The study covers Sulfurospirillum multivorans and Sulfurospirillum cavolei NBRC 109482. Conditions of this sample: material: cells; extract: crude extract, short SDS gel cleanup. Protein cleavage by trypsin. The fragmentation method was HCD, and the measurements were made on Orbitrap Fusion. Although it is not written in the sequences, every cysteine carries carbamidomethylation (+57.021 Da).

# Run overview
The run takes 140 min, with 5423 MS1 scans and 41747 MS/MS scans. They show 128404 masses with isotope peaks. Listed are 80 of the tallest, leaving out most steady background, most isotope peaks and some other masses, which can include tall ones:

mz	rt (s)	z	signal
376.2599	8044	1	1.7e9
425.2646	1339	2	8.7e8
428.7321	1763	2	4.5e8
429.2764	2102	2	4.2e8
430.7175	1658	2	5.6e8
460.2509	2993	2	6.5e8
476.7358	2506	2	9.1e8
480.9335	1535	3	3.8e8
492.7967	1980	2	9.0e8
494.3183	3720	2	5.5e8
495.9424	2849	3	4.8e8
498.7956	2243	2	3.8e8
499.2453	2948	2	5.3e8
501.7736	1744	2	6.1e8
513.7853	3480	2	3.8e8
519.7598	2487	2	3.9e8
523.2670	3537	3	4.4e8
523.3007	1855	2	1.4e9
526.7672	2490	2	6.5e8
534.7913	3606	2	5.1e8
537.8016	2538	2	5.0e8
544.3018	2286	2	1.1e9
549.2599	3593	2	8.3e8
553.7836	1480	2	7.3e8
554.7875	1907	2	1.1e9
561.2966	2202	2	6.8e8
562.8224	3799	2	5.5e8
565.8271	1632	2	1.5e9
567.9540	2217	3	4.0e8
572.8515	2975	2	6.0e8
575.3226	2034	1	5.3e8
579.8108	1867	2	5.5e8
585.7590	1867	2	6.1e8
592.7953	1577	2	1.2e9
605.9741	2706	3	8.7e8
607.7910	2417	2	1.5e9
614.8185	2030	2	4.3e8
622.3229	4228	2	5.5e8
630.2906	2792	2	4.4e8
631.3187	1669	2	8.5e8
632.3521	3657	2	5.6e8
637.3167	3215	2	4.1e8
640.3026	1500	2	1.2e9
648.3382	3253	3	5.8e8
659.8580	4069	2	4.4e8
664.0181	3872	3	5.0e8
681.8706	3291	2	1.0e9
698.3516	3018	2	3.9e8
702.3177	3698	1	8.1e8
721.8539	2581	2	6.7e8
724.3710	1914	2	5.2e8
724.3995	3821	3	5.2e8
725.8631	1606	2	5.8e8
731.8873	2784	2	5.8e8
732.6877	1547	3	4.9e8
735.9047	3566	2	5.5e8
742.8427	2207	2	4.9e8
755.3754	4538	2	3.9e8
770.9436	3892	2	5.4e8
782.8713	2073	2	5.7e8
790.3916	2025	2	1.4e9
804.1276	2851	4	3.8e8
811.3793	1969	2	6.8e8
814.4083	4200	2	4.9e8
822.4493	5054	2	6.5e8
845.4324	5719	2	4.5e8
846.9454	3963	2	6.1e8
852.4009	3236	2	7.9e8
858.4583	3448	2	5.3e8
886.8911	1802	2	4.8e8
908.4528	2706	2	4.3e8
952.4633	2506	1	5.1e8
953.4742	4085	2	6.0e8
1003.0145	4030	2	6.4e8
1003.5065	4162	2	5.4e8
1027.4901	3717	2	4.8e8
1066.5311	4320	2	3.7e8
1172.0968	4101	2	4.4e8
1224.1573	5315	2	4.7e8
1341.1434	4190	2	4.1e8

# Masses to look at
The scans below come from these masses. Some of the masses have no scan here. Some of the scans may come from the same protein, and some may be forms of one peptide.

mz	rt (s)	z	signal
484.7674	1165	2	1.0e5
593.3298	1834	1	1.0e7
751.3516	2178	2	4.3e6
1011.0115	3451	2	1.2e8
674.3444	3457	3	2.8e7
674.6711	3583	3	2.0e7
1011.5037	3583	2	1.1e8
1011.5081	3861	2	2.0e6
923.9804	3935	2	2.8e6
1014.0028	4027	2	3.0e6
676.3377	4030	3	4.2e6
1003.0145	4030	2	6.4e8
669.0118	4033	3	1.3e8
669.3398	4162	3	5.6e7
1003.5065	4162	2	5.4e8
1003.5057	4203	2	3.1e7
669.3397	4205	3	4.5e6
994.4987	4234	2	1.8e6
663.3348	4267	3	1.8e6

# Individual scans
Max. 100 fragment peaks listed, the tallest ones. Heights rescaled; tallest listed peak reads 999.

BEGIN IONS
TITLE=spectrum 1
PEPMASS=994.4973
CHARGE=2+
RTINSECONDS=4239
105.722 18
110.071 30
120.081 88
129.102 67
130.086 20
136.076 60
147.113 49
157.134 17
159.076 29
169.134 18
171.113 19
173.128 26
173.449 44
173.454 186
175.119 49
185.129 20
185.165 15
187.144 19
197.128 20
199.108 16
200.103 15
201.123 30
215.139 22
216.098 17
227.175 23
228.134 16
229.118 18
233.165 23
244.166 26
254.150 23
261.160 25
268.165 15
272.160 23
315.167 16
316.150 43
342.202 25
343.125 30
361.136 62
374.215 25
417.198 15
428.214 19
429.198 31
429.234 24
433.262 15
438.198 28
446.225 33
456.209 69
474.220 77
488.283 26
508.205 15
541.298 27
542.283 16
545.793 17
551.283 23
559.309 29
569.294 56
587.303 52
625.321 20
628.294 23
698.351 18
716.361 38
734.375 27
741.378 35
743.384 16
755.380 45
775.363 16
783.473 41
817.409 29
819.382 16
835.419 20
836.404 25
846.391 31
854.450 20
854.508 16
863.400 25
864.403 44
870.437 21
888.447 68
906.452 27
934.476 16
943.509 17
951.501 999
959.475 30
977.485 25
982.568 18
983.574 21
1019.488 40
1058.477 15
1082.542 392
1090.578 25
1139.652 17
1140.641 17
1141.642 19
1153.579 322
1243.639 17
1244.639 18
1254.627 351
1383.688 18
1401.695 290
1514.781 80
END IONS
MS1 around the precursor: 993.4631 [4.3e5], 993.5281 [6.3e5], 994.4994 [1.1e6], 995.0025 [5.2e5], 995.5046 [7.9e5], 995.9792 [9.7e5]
Ion assignments: 951.50 is y10, 1082.54 is y11, 1254.63 is y13, 1153.58 is y12, 1401.70 is y14, 120.08 is imm F, 1514.78 is y15, 474.22 is b5, 456.21 is b5-H2O, 888.45 is b9-H2O, 361.14 is b4, 569.29 is b6-H2O, 587.30 is b6, 175.12 is y1, 755.38 is y8, 316.15 is internal SDL, 1019.49 is b10-H2O, 716.36 is b7-H2O, 446.23 is a5, 201.12 is internal DL-CO, 343.13 is b4-H2O, 559.31 is a6, 817.41 is b8-H2O, 159.08 is b2, 906.45 is b9, 734.38 is b7, 374.22 is y3, 261.16 is internal LF, 342.20 is internal DLL, 429.23 is internal SDLL, 227.18 is internal LL, 233.17 is internal LF-CO, 854.45 is y9, 197.13 is internal PV, 835.42 is b8, 171.11 is internal VA, 229.12 is internal DL, 169.13 is internal PV-CO, 1383.69 is y14-H2O, 934.48 is y10-NH3, 228.13 is internal AGV, 200.10 is internal AQ, 417.20 is internal TSDL
Possible sequences:
1) GTSDLLFTAMPVN[Ammonia-loss]GAGVAQR (65%)

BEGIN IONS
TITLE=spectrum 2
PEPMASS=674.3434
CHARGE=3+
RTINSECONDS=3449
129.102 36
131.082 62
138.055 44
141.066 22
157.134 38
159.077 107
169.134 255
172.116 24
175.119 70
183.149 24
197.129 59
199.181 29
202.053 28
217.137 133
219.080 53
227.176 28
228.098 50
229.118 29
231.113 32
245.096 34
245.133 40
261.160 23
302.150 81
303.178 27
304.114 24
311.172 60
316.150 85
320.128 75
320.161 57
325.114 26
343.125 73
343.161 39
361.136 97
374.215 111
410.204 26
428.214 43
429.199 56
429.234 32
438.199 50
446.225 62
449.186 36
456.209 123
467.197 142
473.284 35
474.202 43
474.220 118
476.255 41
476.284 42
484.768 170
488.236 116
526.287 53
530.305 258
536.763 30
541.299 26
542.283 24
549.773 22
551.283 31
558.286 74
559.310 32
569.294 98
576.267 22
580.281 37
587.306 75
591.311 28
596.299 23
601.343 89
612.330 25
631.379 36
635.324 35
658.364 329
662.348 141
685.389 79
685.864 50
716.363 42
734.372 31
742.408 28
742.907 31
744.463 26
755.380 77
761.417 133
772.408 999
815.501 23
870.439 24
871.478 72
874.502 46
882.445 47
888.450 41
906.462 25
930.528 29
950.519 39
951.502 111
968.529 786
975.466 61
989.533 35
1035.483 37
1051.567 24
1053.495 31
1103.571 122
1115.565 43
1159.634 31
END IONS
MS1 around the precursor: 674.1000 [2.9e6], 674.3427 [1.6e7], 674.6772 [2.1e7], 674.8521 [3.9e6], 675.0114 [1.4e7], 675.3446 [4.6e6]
Ion assignments: 772.41 is y8, 968.53 is y10, 658.36 is y7, 530.31 is y5, 169.13 is internal PV-CO, 484.77 is y10²⁺, 467.20 is internal FTAM[Oxidation], 456.21 is b5-H2O, 474.22 is b5, 374.22 is y3, 951.50 is y10-NH3, 159.08 is b2, 569.29 is b6-H2O, 361.14 is b4, 601.34 is y6, 316.15 is internal SDL, 302.15 is internal FTA-H2O, 755.38 is y8-NH3, 587.31 is b6, 320.13 is internal TAM[Oxidation], 558.29 is y11²⁺, 343.13 is b4-H2O, 871.48 is y9, 175.12 is y1, 446.23 is a5, 131.08 is a2, 311.17 is internal PVN, 197.13 is internal PV, 320.16 is internal FTA, 526.29 is y11-CH4SO²⁺, 219.08 is internal AM[Oxidation], 228.10 is b3-H2O, 1115.57 is y11, 716.36 is b7-H2O, 476.26 is y10-NH3²⁺, 1035.48 is b10-H2O, 473.28 is y4, 635.32 is y13-H2O²⁺, 245.10 is internal M[Oxidation]P, 429.23 is internal SDLL, 559.31 is a6, 1053.50 is b10, 734.37 is b7, 229.12 is internal DL, 199.18 is internal LL-CO, 227.18 is internal LL, 303.18 is y2, 906.46 is b9, 1051.57 is y11-CH4SO, 304.11 is internal TSD, 261.16 is internal LF, 141.07 is b2-H2O, 549.77 is y11-NH3²⁺
Possible sequences:
1) GTSDLLFTAM[Oxidation]PVNGAGVAQR (99%)

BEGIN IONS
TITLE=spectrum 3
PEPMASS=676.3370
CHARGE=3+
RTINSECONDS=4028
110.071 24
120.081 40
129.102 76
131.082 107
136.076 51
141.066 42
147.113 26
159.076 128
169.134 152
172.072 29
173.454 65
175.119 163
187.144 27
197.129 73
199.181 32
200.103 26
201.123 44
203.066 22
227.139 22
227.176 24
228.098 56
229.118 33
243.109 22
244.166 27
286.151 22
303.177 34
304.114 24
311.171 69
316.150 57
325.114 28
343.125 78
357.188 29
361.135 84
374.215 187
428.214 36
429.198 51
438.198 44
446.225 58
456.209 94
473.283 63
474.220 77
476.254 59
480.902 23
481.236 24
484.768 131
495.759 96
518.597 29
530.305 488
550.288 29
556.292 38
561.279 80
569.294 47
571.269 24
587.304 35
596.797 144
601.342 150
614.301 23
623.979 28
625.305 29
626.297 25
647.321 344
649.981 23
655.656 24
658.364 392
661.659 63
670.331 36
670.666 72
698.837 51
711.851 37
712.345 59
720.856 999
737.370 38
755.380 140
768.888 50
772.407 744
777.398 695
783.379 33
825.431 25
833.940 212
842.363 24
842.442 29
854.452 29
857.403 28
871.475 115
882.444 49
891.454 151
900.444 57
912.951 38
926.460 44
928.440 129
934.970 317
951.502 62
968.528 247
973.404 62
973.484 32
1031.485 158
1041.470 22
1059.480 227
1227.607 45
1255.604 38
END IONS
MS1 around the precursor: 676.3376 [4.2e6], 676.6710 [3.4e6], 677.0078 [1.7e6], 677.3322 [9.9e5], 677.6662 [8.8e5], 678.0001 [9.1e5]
Ion assignments: -
Possible sequences: unassigned

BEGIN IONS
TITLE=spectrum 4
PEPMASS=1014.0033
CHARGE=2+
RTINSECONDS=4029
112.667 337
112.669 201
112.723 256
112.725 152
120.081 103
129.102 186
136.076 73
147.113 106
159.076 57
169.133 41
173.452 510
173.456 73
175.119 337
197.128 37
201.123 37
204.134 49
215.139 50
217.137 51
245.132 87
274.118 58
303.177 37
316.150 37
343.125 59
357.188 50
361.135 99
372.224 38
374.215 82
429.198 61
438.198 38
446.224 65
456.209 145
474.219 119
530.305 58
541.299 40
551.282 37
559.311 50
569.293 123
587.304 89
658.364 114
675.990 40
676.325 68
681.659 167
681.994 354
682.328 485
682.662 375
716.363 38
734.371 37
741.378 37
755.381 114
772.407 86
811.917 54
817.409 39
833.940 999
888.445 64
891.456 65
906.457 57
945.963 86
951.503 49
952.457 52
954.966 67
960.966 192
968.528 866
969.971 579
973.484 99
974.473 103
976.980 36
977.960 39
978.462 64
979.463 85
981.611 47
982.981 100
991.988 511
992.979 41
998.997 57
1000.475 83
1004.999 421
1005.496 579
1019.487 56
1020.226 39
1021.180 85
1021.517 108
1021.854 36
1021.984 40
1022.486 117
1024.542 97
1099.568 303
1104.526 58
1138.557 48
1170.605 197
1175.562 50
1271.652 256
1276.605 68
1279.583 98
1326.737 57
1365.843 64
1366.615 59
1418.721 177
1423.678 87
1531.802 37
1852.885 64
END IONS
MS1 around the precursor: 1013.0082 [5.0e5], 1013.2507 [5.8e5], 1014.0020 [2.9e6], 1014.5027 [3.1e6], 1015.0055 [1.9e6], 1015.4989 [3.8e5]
Ion assignments: -
Possible sequences: none found

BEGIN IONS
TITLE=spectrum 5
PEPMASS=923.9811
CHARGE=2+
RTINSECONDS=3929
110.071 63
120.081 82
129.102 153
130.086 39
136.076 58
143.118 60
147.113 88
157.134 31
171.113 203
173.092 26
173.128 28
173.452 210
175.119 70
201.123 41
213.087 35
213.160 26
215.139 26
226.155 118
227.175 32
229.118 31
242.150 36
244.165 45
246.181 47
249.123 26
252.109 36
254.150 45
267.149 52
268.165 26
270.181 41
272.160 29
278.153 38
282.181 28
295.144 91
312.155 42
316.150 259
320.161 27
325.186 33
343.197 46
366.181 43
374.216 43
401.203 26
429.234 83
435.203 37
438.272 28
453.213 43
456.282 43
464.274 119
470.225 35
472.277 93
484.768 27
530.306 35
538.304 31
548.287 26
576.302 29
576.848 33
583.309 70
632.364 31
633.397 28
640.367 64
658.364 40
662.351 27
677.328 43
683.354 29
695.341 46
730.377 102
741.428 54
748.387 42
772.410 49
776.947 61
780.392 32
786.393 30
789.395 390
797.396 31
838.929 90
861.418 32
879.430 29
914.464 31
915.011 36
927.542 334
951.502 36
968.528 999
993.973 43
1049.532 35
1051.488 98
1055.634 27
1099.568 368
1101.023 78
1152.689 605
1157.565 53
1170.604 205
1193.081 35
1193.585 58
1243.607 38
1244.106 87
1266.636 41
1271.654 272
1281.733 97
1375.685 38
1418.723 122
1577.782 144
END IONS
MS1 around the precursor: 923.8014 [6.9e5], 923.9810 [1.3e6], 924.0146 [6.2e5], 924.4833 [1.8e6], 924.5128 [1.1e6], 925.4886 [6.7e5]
Compared with scan 2, the neutral mass is about 174.06 Da lighter. Recurring here: that scan's y1, y3, y5, y7, y8, y10 and y10²⁺. Shifted by that mass: that scan's b10 to 879.43 (b8 here).
Ion assignments: 968.53 is y10, 1099.57 is y11, 1271.65 is y13, 316.15 is b3, 1170.60 is y12, 1418.72 is y14, 730.38 is b7-H2O, 429.23 is b4, 120.08 is imm F, 175.12 is y1, 772.41 is y8, 374.22 is y3, 748.39 is b7, 658.36 is y7, 951.50 is y10-NH3, 530.31 is y5, 861.42 is b8-H2O, 576.30 is b5, 879.43 is b8, 484.77 is y10²⁺, 320.16 is internal FTA
Possible sequences:
1) SDLLFTAMPVNGAGVAQR (98%)

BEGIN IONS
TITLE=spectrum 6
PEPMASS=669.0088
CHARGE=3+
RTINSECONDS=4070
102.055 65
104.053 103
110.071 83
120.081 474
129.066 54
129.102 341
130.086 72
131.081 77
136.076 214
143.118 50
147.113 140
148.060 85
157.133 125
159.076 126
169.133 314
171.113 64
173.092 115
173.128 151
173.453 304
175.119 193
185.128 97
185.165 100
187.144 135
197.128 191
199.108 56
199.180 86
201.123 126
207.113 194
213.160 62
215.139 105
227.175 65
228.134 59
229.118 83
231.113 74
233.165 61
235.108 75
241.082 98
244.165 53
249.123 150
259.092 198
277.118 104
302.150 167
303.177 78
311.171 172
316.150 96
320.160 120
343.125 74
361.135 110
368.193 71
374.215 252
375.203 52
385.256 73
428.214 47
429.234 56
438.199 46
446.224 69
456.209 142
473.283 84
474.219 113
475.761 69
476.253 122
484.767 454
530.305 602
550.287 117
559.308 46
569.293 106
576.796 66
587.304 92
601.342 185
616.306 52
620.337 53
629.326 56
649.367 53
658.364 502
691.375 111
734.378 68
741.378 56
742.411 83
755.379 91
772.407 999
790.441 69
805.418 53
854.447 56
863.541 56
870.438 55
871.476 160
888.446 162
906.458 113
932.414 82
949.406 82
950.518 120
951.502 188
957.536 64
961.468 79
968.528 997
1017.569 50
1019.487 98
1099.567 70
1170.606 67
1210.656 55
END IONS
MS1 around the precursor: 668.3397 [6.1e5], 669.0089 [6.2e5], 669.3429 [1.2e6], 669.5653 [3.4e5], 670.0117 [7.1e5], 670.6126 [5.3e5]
Against scan 2, the neutral mass is about 16.00 Da lighter. Recurring here: scan 2's y4, y5, y6, y7, y8, y9, y10 and y10²⁺. Shifted by that mass, divided by the ion's charge: scan 2's y11 to 1099.57, y11²⁺ to 550.29.
Ion assignments: 772.41 is y8, 968.53 is y10, 530.31 is y5, 658.36 is y7, 120.08 is imm F, 484.77 is y10²⁺, 169.13 is internal PV-CO, 374.22 is y3, 175.12 is y1, 197.13 is internal PV, 951.50 is y10-NH3, 601.34 is y6, 311.17 is internal PVN, 302.15 is internal FTA-H2O, 888.45 is b9-H2O, 871.48 is y9, 249.12 is internal FT, 456.21 is b5-H2O, 201.12 is internal DL-CO, 159.08 is b2, 476.25 is y10-NH3²⁺, 320.16 is internal FTA, 550.29 is y11²⁺, 173.09 is internal TA, 906.46 is b9, 474.22 is b5, 361.14 is b4, 569.29 is b6-H2O, 104.05 is imm M, 1019.49 is b10-H2O, 316.15 is internal SDL, 587.30 is b6, 755.38 is y8-NH3, 199.18 is internal LL-CO, 473.28 is y4, 229.12 is internal DL, 303.18 is y2, 131.08 is a2, 231.11 is internal FT-H2O, 343.13 is b4-H2O, 368.19 is internal PVNG, 1099.57 is y11, 446.22 is a5, 734.38 is b7, 1170.61 is y12, 227.18 is internal LL, 171.11 is internal VA, 228.13 is internal AGV, 429.23 is internal SDLL, 854.45 is y9-NH3, 129.07 is internal GA, 143.12 is internal VA-CO, 559.31 is a6
Possible sequences:
1) GTSDLLFTAMPVNGAGVAQR (99%)

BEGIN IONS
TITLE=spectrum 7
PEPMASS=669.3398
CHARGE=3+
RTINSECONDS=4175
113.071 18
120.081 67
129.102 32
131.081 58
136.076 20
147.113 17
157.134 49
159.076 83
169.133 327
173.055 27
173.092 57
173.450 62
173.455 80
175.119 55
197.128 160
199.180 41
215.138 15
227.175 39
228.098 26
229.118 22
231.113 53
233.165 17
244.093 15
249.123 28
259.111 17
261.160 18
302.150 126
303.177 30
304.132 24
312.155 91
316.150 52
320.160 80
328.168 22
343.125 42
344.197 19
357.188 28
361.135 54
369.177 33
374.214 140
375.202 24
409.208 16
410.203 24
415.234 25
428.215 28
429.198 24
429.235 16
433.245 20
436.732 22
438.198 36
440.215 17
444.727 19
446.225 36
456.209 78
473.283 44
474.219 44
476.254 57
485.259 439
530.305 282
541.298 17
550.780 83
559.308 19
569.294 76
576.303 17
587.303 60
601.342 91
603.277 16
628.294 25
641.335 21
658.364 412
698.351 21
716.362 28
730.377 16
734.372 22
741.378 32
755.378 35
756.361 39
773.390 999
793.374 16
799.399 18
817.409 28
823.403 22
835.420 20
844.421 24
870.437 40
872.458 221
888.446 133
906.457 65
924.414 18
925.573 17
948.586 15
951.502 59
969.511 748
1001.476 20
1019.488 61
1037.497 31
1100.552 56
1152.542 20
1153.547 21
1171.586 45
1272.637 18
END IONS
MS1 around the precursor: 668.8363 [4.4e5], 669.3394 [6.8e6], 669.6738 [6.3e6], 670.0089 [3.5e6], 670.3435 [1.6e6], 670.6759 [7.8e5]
Against scan 6, the neutral mass is about 0.99 Da heavier. The peaks in common include that scan's b9, y1, y2, y3, y4, y5, y6 and y7. Moved by the same mass, divided by the ion's charge: scan 6's y8 to 773.39, y9 to 872.46, y10 to 969.51, y10²⁺ to 485.26, y11 to 1100.55.
Ion assignments: 773.39 is y8, 969.51 is y10, 485.26 is y10²⁺, 658.36 is y7, 169.13 is internal PV-CO, 530.31 is y5, 872.46 is y9, 197.13 is internal PV, 374.21 is y3, 888.45 is b9-H2O, 302.15 is internal FTA-H2O, 312.16 is internal PVN[Deamidated], 601.34 is y6, 550.78 is y11²⁺, 159.08 is b2, 320.16 is internal FTA, 456.21 is b5-H2O, 569.29 is b6-H2O, 120.08 is imm F, 906.46 is b9, 1019.49 is b10-H2O, 587.30 is b6, 131.08 is a2, 173.09 is internal TA, 1100.55 is y11, 175.12 is y1, 361.14 is b4, 231.11 is internal FT-H2O, 316.15 is internal SDL, 1171.59 is y12, 474.22 is b5, 473.28 is y4, 343.13 is b4-H2O, 199.18 is internal LL-CO, 756.36 is y8-NH3, 227.18 is internal LL, 446.23 is a5, 369.18 is internal PVN[Deamidated]G, 1037.50 is b10, 303.18 is y2, 249.12 is internal FT, 357.19 is y3-NH3, 716.36 is b7-H2O, 817.41 is b8-H2O, 173.06 is internal N[Deamidated]G, 228.10 is b3-H2O, 304.13 is internal TAM, 734.37 is b7, 229.12 is internal DL, 436.73 is y9²⁺, 328.17 is internal MPV, 641.34 is y7-NH3, 835.42 is b8, 433.25 is internal LFTA, 559.31 is a6, 261.16 is internal LF, 1272.64 is y13, 233.17 is internal LF-CO, 440.22 is internal PVN[Deamidated]GA, 429.24 is internal SDLL, 244.09 is internal N[Deamidated]GA
Possible sequences:
1) GTSDLLFTAMPVN[Deamidated]GAGVAQR (99%)

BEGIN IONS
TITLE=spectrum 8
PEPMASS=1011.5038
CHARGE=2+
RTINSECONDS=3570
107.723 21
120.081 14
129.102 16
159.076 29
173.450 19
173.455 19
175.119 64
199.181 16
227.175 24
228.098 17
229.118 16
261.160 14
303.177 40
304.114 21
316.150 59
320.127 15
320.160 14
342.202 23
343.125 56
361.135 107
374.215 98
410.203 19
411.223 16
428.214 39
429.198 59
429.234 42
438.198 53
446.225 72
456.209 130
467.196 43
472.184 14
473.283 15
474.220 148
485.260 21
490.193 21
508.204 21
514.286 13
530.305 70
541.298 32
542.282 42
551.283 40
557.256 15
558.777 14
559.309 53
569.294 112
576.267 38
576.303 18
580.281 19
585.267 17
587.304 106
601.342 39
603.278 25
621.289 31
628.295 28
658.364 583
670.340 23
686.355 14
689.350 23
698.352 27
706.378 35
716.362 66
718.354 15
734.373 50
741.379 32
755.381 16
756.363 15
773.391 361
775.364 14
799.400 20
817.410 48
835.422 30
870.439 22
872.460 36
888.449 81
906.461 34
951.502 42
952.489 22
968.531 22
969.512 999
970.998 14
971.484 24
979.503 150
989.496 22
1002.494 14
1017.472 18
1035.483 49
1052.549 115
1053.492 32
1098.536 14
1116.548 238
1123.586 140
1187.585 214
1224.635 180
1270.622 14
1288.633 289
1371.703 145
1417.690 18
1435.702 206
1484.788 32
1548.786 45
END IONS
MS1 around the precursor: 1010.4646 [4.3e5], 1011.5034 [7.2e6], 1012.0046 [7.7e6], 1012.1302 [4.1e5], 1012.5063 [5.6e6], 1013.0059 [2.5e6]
Relative to scan 2, the neutral mass is about 0.98 Da heavier. The peaks in common include that scan's b10, y1, y2, y3, y4, y5, y6 and y7. Moved by the same mass, divided by the ion's charge: that scan's y8 to 773.39, y9 to 872.46, y10 to 969.51, y10²⁺ to 485.26, y11 to 1116.55.
Ion assignments: 969.51 is y10, 658.36 is y7, 773.39 is y8, 1288.63 is y13, 1116.55 is y11, 1187.59 is y12, 1435.70 is y14, 1224.64 is y13-CH4SO, 979.50 is parent-CH4SO²⁺, 474.22 is b5, 1371.70 is y14-CH4SO, 1123.59 is y12-CH4SO, 456.21 is b5-H2O, 1052.55 is y11-CH4SO, 569.29 is b6-H2O, 361.14 is b4, 587.30 is b6, 374.22 is y3, 888.45 is b9-H2O, 446.23 is a5, 530.31 is y5, 716.36 is b7-H2O, 175.12 is y1, 316.15 is internal SDL, 343.13 is b4-H2O, 559.31 is a6, 734.37 is b7, 1035.48 is b10-H2O, 817.41 is b8-H2O, 1548.79 is y15, 467.20 is internal FTAM[Oxidation], 429.23 is internal SDLL, 303.18 is y2, 601.34 is y6, 872.46 is y9, 706.38 is a7, 906.46 is b9, 1484.79 is y15-CH4SO, 1053.49 is b10, 835.42 is b8, 159.08 is b2, 227.18 is internal LL, 342.20 is internal DLL, 989.50 is b10-CH4SO, 952.49 is y10-NH3, 304.11 is internal TSD, 485.26 is y10²⁺, 1417.69 is y14-H2O, 228.10 is b3-H2O, 229.12 is internal DL, 199.18 is internal LL-CO, 320.13 is internal TAM[Oxidation], 473.28 is y4, 718.35 is y14²⁺, 756.36 is y8-NH3, 686.36 is y14-CH4SO²⁺, 320.16 is internal FTA, 1270.62 is y13-H2O, 558.78 is y11²⁺, 261.16 is internal LF, 1002.49 is parent-H2O²⁺, 120.08 is imm F
Possible sequences:
1) GTSDLLFTAM[Oxidation]PVN[Deamidated]GAGVAQR (99%)

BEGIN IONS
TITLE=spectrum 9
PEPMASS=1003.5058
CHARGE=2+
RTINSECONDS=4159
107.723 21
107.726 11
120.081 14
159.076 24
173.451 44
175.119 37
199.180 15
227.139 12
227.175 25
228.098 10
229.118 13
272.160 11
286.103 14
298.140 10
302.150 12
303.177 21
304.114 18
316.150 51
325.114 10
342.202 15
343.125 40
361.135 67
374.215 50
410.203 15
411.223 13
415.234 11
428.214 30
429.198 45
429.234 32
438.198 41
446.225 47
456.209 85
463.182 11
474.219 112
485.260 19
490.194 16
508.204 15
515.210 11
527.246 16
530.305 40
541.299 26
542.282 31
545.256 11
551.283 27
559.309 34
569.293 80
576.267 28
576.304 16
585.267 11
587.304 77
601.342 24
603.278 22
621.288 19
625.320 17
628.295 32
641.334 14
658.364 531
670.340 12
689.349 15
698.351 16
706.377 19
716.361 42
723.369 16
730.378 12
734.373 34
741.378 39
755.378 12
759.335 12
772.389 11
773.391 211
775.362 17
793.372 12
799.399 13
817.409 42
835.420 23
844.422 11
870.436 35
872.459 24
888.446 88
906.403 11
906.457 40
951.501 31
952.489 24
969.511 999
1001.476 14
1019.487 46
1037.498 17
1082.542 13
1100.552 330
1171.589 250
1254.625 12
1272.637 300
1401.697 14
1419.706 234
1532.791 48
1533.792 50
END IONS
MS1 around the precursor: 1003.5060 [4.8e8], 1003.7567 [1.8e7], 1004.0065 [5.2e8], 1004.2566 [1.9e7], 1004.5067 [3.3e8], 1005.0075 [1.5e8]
The same neutral mass as scan 7, in a different charge state and at about the same time. Recurring here: scan 7's y7, y8, y9, y10, y10²⁺, y11, y12 and y13.
Ion assignments: 969.51 is y10, 658.36 is y7, 1100.55 is y11, 1272.64 is y13, 1171.59 is y12, 1419.71 is y14, 773.39 is y8, 474.22 is b5, 888.45 is b9-H2O, 456.21 is b5-H2O, 569.29 is b6-H2O, 587.30 is b6, 361.14 is b4, 316.15 is internal SDL, 1533.79 is y15 13C, 374.22 is y3, 1532.79 is y15, 446.23 is a5, 1019.49 is b10-H2O, 716.36 is b7-H2O, 817.41 is b8-H2O, 530.31 is y5, 906.46 is b9, 343.13 is b4-H2O, 175.12 is y1, 734.37 is b7, 559.31 is a6, 429.23 is internal SDLL, 227.18 is internal LL, 601.34 is y6, 952.49 is y10-NH3, 872.46 is y9, 159.08 is b2, 835.42 is b8, 303.18 is y2, 706.38 is a7, 485.26 is y10²⁺, 304.11 is internal TSD, 1037.50 is b10, 199.18 is internal LL-CO, 342.20 is internal DLL, 1401.70 is y14-H2O, 286.10 is internal TSD-H2O, 120.08 is imm F, 641.33 is y7-NH3, 229.12 is internal DL, 1254.63 is y13-H2O, 228.10 is b3-H2O, 298.14 is internal SDL-H2O
Possible sequences:
1) GTSDLLFTAMPVN[Deamidated]GAGVAQR (99%)

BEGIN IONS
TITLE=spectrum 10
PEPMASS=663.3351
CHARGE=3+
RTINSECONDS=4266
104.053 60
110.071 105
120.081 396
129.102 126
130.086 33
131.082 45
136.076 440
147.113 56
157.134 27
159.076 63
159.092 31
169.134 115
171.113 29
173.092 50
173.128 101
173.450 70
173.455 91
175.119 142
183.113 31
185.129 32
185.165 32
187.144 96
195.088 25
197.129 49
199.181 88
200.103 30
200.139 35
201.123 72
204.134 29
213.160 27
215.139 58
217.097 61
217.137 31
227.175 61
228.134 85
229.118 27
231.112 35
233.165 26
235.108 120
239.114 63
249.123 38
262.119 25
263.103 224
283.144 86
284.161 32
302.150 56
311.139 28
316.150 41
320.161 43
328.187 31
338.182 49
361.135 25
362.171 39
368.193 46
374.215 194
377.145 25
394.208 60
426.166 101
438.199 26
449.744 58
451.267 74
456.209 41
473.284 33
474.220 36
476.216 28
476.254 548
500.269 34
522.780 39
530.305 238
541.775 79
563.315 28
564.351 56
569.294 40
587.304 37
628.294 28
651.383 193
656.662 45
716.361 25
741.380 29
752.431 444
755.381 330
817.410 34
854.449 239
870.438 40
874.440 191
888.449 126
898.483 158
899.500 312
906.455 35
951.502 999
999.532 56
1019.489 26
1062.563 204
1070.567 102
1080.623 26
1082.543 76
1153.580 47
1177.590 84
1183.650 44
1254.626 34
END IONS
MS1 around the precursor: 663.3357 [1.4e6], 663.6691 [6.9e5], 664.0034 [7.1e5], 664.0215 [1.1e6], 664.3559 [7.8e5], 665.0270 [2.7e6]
Relative to scan 6, the neutral mass is about 17.02 Da lighter. Shared peaks include that scan's b4, b5, b6, b9, y1, y3, y4 and y5. Moved by the same mass, divided by the ion's charge: scan 6's y8 to 755.38, y9 to 854.45, y10 to 951.50, y10²⁺ to 476.25, y11 to 1082.54.
Ion assignments: 951.50 is y10, 476.25 is y10²⁺, 120.08 is imm F, 755.38 is y8, 854.45 is y9, 530.31 is y5, 374.22 is y3, 175.12 is y1, 888.45 is b9-H2O, 169.13 is internal PV-CO, 199.18 is internal LL-CO, 228.13 is internal AGV, 541.78 is y11²⁺, 1082.54 is y11, 201.12 is internal DL-CO, 159.08 is b2, 227.18 is internal LL, 104.05 is imm M, 302.15 is internal FTA-H2O, 173.09 is internal TA, 197.13 is internal PV, 1153.58 is y12, 131.08 is a2, 320.16 is internal FTA, 316.15 is internal SDL, 456.21 is b5-H2O, 569.29 is b6-H2O, 249.12 is internal FT, 587.30 is b6, 474.22 is b5, 231.11 is internal FT-H2O, 906.46 is b9, 1254.63 is y13, 817.41 is b8-H2O, 473.28 is y4, 200.10 is internal AQ, 171.11 is internal VA, 229.12 is internal DL, 1019.49 is b10-H2O, 361.14 is b4, 716.36 is b7-H2O
Possible sequences:
1) GTSDLLFTAMPVN[Ammonia-loss]GAGVAQR (70%)

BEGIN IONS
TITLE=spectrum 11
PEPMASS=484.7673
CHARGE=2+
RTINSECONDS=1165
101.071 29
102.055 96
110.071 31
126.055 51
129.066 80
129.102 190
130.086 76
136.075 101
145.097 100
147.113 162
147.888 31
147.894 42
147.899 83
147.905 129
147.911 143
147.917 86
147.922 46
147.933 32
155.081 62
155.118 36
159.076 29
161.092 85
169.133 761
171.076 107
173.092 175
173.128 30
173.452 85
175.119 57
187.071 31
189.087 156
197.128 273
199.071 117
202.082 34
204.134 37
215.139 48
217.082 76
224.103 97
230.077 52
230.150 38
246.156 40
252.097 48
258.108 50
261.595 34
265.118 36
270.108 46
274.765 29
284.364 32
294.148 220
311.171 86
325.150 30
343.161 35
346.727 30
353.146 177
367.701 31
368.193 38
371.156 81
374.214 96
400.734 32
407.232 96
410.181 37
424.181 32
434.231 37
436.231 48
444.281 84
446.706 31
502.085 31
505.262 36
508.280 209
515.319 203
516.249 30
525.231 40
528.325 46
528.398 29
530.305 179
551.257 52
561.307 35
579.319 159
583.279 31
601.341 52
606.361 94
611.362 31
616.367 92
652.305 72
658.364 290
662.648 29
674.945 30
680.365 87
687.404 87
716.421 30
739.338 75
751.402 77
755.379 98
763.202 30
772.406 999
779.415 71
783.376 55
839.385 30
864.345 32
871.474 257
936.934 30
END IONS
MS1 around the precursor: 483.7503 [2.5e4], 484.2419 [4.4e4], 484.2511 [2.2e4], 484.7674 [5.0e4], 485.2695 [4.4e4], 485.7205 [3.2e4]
Relative to scan 5, the neutral mass is about 878.43 Da lighter. Recurring here: that scan's y1, y3, y5, y7 and y8.
Ion assignments: 772.41 is y8, 169.13 is a2, 658.36 is y7, 197.13 is b2, 871.47 is y9, 294.15 is b3-NH3, 530.31 is y5, 755.38 is y8-NH3, 374.21 is y3, 311.17 is b3, 175.12 is y1, 601.34 is y6, 368.19 is b4, 101.07 is imm Q
Possible sequences:
1) PVNGAGVAQR (99%)

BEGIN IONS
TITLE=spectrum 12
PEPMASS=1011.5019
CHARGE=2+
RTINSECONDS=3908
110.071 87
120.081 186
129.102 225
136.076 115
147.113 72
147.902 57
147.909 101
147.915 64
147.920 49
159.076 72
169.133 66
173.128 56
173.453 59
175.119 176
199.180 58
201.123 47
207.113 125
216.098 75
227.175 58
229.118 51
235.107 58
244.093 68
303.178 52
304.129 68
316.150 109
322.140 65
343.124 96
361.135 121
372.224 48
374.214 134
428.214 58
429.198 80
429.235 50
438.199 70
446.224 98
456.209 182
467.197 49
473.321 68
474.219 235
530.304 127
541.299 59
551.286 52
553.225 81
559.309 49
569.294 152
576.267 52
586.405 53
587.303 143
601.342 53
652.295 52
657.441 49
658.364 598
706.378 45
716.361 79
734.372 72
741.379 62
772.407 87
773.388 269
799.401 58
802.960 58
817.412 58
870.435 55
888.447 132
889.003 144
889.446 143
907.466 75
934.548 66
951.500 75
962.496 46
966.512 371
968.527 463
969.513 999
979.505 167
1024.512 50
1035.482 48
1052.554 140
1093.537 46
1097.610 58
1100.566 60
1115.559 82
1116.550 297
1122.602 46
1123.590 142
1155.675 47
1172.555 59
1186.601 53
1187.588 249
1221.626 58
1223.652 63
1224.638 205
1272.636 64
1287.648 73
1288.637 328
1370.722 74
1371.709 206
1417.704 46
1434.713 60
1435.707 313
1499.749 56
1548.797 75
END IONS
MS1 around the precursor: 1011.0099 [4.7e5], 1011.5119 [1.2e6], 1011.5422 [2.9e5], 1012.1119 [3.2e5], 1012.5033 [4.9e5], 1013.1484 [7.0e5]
Same precursor as scan 8, but 6 min later. The peaks in common include that scan's y7, y8, y10, y11, y12, y13, y14 and y15.
Ion assignments: 969.51 is y10, 658.36 is y7, 1288.64 is y13, 1435.71 is y14, 1116.55 is y11, 773.39 is y8, 1187.59 is y12, 474.22 is b5, 1371.71 is y14-CH4SO, 1224.64 is y13-CH4SO, 120.08 is imm F, 456.21 is b5-H2O, 175.12 is y1, 979.51 is parent-CH4SO²⁺, 569.29 is b6-H2O, 587.30 is b6, 889.45 is b9-H2O 13C, 1123.59 is y12-CH4SO, 1052.55 is y11-CH4SO, 374.21 is y3, 888.45 is b9-H2O, 530.30 is y5, 361.14 is b4, 316.15 is internal SDL, 446.22 is a5, 343.12 is b4-H2O, 716.36 is b7-H2O, 1548.80 is y15, 734.37 is b7, 159.08 is b2, 244.09 is internal N[Deamidated]GA, 817.41 is b8-H2O, 199.18 is internal LL-CO, 227.18 is internal LL, 601.34 is y6, 303.18 is y2, 229.12 is internal DL, 429.24 is internal SDLL, 559.31 is a6, 467.20 is internal FTAM[Oxidation], 1035.48 is b10-H2O, 201.12 is internal DL-CO, 706.38 is a7
Possible sequences:
1) GTSDLLFTAM[Oxidation]PVN[Deamidated]GAGVAQR (98%)

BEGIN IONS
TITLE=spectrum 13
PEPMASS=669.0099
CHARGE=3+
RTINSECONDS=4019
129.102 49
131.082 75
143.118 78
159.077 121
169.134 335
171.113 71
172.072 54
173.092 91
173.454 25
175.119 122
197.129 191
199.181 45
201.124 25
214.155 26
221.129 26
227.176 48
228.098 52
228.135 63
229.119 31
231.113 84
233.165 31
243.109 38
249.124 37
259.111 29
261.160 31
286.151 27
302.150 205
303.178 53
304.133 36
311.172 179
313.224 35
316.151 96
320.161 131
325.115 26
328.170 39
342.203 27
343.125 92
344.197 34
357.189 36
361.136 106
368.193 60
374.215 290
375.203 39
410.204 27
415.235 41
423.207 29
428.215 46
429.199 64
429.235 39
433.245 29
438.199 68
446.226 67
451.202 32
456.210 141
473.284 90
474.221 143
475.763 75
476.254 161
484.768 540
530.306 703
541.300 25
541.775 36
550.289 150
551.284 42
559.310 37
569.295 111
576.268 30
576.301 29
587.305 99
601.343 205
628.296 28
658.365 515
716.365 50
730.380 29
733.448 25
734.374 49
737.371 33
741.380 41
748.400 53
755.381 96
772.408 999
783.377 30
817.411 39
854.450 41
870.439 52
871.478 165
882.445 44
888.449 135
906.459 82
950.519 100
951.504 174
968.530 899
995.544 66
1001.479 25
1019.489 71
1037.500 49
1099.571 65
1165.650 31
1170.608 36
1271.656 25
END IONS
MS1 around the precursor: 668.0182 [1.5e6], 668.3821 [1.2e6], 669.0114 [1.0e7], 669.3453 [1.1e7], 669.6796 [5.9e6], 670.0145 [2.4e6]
The same precursor as scan 6. The peaks in common include scan 6's y7, y8, y9, y10, y10²⁺, y11, y11²⁺ and y12.
Ion assignments: 772.41 is y8, 968.53 is y10, 530.31 is y5, 484.77 is y10²⁺, 658.37 is y7, 169.13 is internal PV-CO, 374.22 is y3, 302.15 is internal FTA-H2O, 601.34 is y6, 197.13 is internal PV, 311.17 is internal PVN, 951.50 is y10-NH3, 871.48 is y9, 476.25 is y10-NH3²⁺, 550.29 is y11²⁺, 474.22 is b5, 456.21 is b5-H2O, 888.45 is b9-H2O, 320.16 is internal FTA, 175.12 is y1, 159.08 is b2, 569.30 is b6-H2O, 361.14 is b4, 587.31 is b6, 755.38 is y8-NH3, 316.15 is internal SDL, 343.13 is b4-H2O, 173.09 is internal TA, 473.28 is y4, 231.11 is internal FT-H2O, 906.46 is b9, 143.12 is internal VA-CO, 131.08 is a2, 171.11 is internal VA, 1019.49 is b10-H2O, 446.23 is a5, 1099.57 is y11, 228.14 is internal AGV, 368.19 is internal PVNG, 172.07 is internal NG, 303.18 is y2, 228.10 is b3-H2O, 716.37 is b7-H2O, 734.37 is b7, 1037.50 is b10, 227.18 is internal LL, 199.18 is internal LL-CO, 854.45 is y9-NH3, 817.41 is b8-H2O, 328.17 is internal MPV, 429.24 is internal SDLL, 243.11 is internal NGA, 559.31 is a6, 249.12 is internal FT, 357.19 is y3-NH3, 541.78 is y11-NH3²⁺, 304.13 is internal TAM, 1170.61 is y12, 451.20 is internal FTAM, 229.12 is internal DL, 233.17 is internal LF-CO, 261.16 is internal LF, 433.25 is internal LFTA, 342.20 is internal DLL, 286.15 is y2-NH3, 221.13 is internal FT-CO, 201.12 is internal DL-CO, 1271.66 is y13
Possible sequences:
1) GTSDLLFTAMPVNGAGVAQR (99%)

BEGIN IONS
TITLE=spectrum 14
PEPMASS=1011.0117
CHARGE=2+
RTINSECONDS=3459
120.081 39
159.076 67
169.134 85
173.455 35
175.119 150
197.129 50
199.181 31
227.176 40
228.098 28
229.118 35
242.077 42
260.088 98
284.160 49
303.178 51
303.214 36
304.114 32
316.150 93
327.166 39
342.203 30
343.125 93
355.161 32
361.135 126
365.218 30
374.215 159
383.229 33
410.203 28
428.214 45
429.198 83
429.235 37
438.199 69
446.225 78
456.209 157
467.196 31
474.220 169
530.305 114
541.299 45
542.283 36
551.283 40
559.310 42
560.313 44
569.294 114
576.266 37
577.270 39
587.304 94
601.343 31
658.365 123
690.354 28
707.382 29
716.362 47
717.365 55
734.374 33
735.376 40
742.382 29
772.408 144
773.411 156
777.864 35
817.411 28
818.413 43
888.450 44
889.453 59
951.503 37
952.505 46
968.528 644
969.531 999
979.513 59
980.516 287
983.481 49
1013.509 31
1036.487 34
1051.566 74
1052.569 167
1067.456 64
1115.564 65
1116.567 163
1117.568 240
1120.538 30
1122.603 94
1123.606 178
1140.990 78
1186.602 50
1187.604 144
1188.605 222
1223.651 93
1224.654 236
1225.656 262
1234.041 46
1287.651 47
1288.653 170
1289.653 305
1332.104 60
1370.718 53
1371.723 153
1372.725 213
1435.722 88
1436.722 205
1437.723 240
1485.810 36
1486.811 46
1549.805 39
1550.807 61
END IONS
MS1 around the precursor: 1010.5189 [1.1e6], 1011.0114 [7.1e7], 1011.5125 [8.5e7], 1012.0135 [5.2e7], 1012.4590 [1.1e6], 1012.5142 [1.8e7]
The same neutral mass as scan 2, in a different charge state and at about the same time. Shared peaks include scan 2's y2, y3, y5, y6, y7, y8, y10 and y11.
Ion assignments: 968.53 is y10, 474.22 is b5, 374.22 is y3, 456.21 is b5-H2O, 175.12 is y1, 772.41 is y8, 361.14 is b4, 658.37 is y7, 569.29 is b6-H2O, 530.31 is y5, 587.30 is b6, 1122.60 is y12-CH4SO, 316.15 is internal SDL, 343.13 is b4-H2O, 1223.65 is y13-CH4SO, 446.23 is a5, 1051.57 is y11-CH4SO, 159.08 is b2, 1115.56 is y11, 1370.72 is y14-CH4SO, 303.18 is y2, 1186.60 is y12, 1287.65 is y13, 716.36 is b7-H2O, 559.31 is a6, 120.08 is imm F, 951.50 is y10-NH3, 429.24 is internal SDLL, 734.37 is b7, 304.11 is internal TSD, 601.34 is y6, 467.20 is internal FTAM[Oxidation], 342.20 is internal DLL, 817.41 is b8-H2O, 228.10 is b3-H2O
Possible sequences:
1) GTSDLLFTAM[Oxidation]PVNGAGVAQR (99%)

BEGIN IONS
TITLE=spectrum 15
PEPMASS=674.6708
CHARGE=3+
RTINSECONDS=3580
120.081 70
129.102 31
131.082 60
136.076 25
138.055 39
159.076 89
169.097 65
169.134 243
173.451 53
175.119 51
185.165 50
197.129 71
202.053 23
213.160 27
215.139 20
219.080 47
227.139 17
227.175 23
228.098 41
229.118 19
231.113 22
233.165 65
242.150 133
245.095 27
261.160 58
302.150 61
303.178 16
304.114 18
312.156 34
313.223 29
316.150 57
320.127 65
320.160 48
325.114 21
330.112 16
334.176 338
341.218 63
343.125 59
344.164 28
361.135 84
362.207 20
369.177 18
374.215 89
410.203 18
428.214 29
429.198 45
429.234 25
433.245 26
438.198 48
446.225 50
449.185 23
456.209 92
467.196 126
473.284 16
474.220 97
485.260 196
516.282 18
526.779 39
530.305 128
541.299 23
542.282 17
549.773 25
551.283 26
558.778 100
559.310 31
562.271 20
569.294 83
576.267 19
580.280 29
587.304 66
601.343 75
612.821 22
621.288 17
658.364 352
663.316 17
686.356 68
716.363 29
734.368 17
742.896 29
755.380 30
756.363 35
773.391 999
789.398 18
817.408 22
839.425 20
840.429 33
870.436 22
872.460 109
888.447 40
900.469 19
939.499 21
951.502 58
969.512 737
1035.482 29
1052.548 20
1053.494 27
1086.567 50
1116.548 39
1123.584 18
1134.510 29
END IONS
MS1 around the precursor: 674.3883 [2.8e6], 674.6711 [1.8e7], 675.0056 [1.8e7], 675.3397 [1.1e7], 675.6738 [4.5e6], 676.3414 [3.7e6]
Same neutral mass as scan 12, at another charge, but 5 min earlier. The peaks in common include that scan's y2, y3, y5, y6, y7, y8, y10 and y11.
Ion assignments: 773.39 is y8, 969.51 is y10, 658.36 is y7, 169.13 is internal PV-CO, 485.26 is y10²⁺, 530.31 is y5, 467.20 is internal FTAM[Oxidation], 872.46 is y9, 558.78 is y11²⁺, 474.22 is b5, 456.21 is b5-H2O, 374.22 is y3, 159.08 is b2, 361.14 is b4, 569.29 is b6-H2O, 601.34 is y6, 197.13 is internal PV, 120.08 is imm F, 587.30 is b6, 233.17 is internal LF-CO, 320.13 is internal TAM[Oxidation], 302.15 is internal FTA-H2O, 131.08 is a2, 343.13 is b4-H2O, 261.16 is internal LF, 316.15 is internal SDL, 175.12 is y1, 446.23 is a5, 320.16 is internal FTA, 219.08 is internal AM[Oxidation], 228.10 is b3-H2O, 888.45 is b9-H2O, 1116.55 is y11, 526.78 is y11-CH4SO²⁺, 756.36 is y8-NH3, 312.16 is internal PVN[Deamidated], 559.31 is a6, 716.36 is b7-H2O, 1035.48 is b10-H2O, 344.16 is internal M[Oxidation]PV, 245.10 is internal M[Oxidation]P, 1053.49 is b10, 433.25 is internal LFTA, 429.23 is internal SDLL, 227.18 is internal LL, 817.41 is b8-H2O, 362.21 is internal LFT, 1052.55 is y11-CH4SO, 229.12 is internal DL, 369.18 is internal PVN[Deamidated]G, 1123.58 is y12-CH4SO, 304.11 is internal TSD, 734.37 is b7, 473.28 is y4, 303.18 is y2
Possible sequences:
1) GTSDLLFTAM[Oxidation]PVN[Deamidated]GAGVAQR (99%)

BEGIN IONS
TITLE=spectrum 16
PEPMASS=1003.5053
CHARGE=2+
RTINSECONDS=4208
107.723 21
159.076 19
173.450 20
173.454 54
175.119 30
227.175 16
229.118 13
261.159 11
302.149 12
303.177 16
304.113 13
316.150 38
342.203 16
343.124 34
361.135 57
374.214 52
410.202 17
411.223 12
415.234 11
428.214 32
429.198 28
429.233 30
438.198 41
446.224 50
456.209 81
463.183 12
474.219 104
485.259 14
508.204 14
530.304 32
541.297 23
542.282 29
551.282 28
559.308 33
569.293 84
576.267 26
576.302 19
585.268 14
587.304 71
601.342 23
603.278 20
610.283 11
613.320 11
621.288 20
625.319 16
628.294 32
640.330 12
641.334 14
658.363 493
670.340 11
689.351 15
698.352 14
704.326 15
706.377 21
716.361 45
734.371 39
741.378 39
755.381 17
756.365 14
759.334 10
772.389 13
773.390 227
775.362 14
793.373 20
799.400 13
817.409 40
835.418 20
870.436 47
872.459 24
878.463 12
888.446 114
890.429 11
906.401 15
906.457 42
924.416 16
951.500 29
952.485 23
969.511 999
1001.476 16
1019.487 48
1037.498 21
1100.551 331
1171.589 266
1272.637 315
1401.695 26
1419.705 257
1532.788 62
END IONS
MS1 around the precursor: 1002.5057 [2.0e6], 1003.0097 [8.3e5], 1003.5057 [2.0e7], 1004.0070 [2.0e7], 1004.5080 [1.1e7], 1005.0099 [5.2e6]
Same precursor as scan 9. The peaks in common include that scan's y9, y10, y10²⁺, y11, y12, y13, y14 and y15.
Ion assignments: 969.51 is y10, 658.36 is y7, 1100.55 is y11, 1272.64 is y13, 1171.59 is y12, 1419.71 is y14, 773.39 is y8, 888.45 is b9-H2O, 474.22 is b5, 569.29 is b6-H2O, 456.21 is b5-H2O, 587.30 is b6, 1532.79 is y15, 361.14 is b4, 374.21 is y3, 446.22 is a5, 1019.49 is b10-H2O, 716.36 is b7-H2O, 906.46 is b9, 817.41 is b8-H2O, 734.37 is b7, 316.15 is internal SDL, 343.12 is b4-H2O, 559.31 is a6, 530.30 is y5, 175.12 is y1, 429.23 is internal SDLL, 1401.70 is y14-H2O, 872.46 is y9, 601.34 is y6, 952.49 is y10-NH3, 1037.50 is b10, 706.38 is a7, 835.42 is b8, 159.08 is b2, 227.18 is internal LL, 303.18 is y2, 342.20 is internal DLL, 485.26 is y10²⁺, 641.33 is y7-NH3, 756.37 is y8-NH3, 229.12 is internal DL, 304.11 is internal TSD, 878.46 is a9, 261.16 is internal LF
Possible sequences:
1) GTSDLLFTAMPVN[Deamidated]GAGVAQR (99%)

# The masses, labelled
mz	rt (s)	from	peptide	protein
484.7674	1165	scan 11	PVNGAGVAQR	Porin (A0AA86DZD5)
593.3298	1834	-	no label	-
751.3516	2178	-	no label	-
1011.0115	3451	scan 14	GTSDLLFTAM[Oxidation]PVNGAGVAQR	Porin (A0AA86DZD5)
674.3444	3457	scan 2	GTSDLLFTAM[Oxidation]PVNGAGVAQR	Porin (A0AA86DZD5)
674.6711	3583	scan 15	GTSDLLFTAM[Oxidation]PVN[Deamidated]GAGVAQR	Porin (A0AA86DZD5)
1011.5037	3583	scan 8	GTSDLLFTAM[Oxidation]PVN[Deamidated]GAGVAQR	Porin (A0AA86DZD5)
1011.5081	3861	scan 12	GTSDLLFTAM[Oxidation]PVN[Deamidated]GAGVAQR	Porin (A0AA86DZD5)
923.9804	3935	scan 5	SDLLFTAMPVNGAGVAQR	Porin (A0AA86DZD5)
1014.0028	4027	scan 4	no label	-
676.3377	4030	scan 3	no label	-
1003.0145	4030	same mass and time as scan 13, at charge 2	GTSDLLFTAMPVNGAGVAQR	Porin (A0AA86DZD5)
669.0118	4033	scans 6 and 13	GTSDLLFTAMPVNGAGVAQR	Porin (A0AA86DZD5)
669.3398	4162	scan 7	GTSDLLFTAMPVN[Deamidated]GAGVAQR	Porin (A0AA86DZD5)
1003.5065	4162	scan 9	GTSDLLFTAMPVN[Deamidated]GAGVAQR	Porin (A0AA86DZD5)
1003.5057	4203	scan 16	GTSDLLFTAMPVN[Deamidated]GAGVAQR	Porin (A0AA86DZD5)
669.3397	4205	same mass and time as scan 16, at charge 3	GTSDLLFTAMPVN[Deamidated]GAGVAQR	Porin (A0AA86DZD5)
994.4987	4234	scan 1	GTSDLLFTAMPVN[Ammonia-loss]GAGVAQR (uncertain)	Porin (A0AA86DZD5), if the peptide is right
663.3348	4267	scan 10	GTSDLLFTAMPVN[Ammonia-loss]GAGVAQR (uncertain)	Porin (A0AA86DZD5), if the peptide is right

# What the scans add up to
- Scans 2, 5, 6, 7, 8, 9, 11, 12, 13, 14, 15 and 16: 3 peptides of Porin (SMUL_3013, A0AA86DZD5). These scans cover residues 300-319 of its 416 residues. Scans 1 and 10 may belong here too.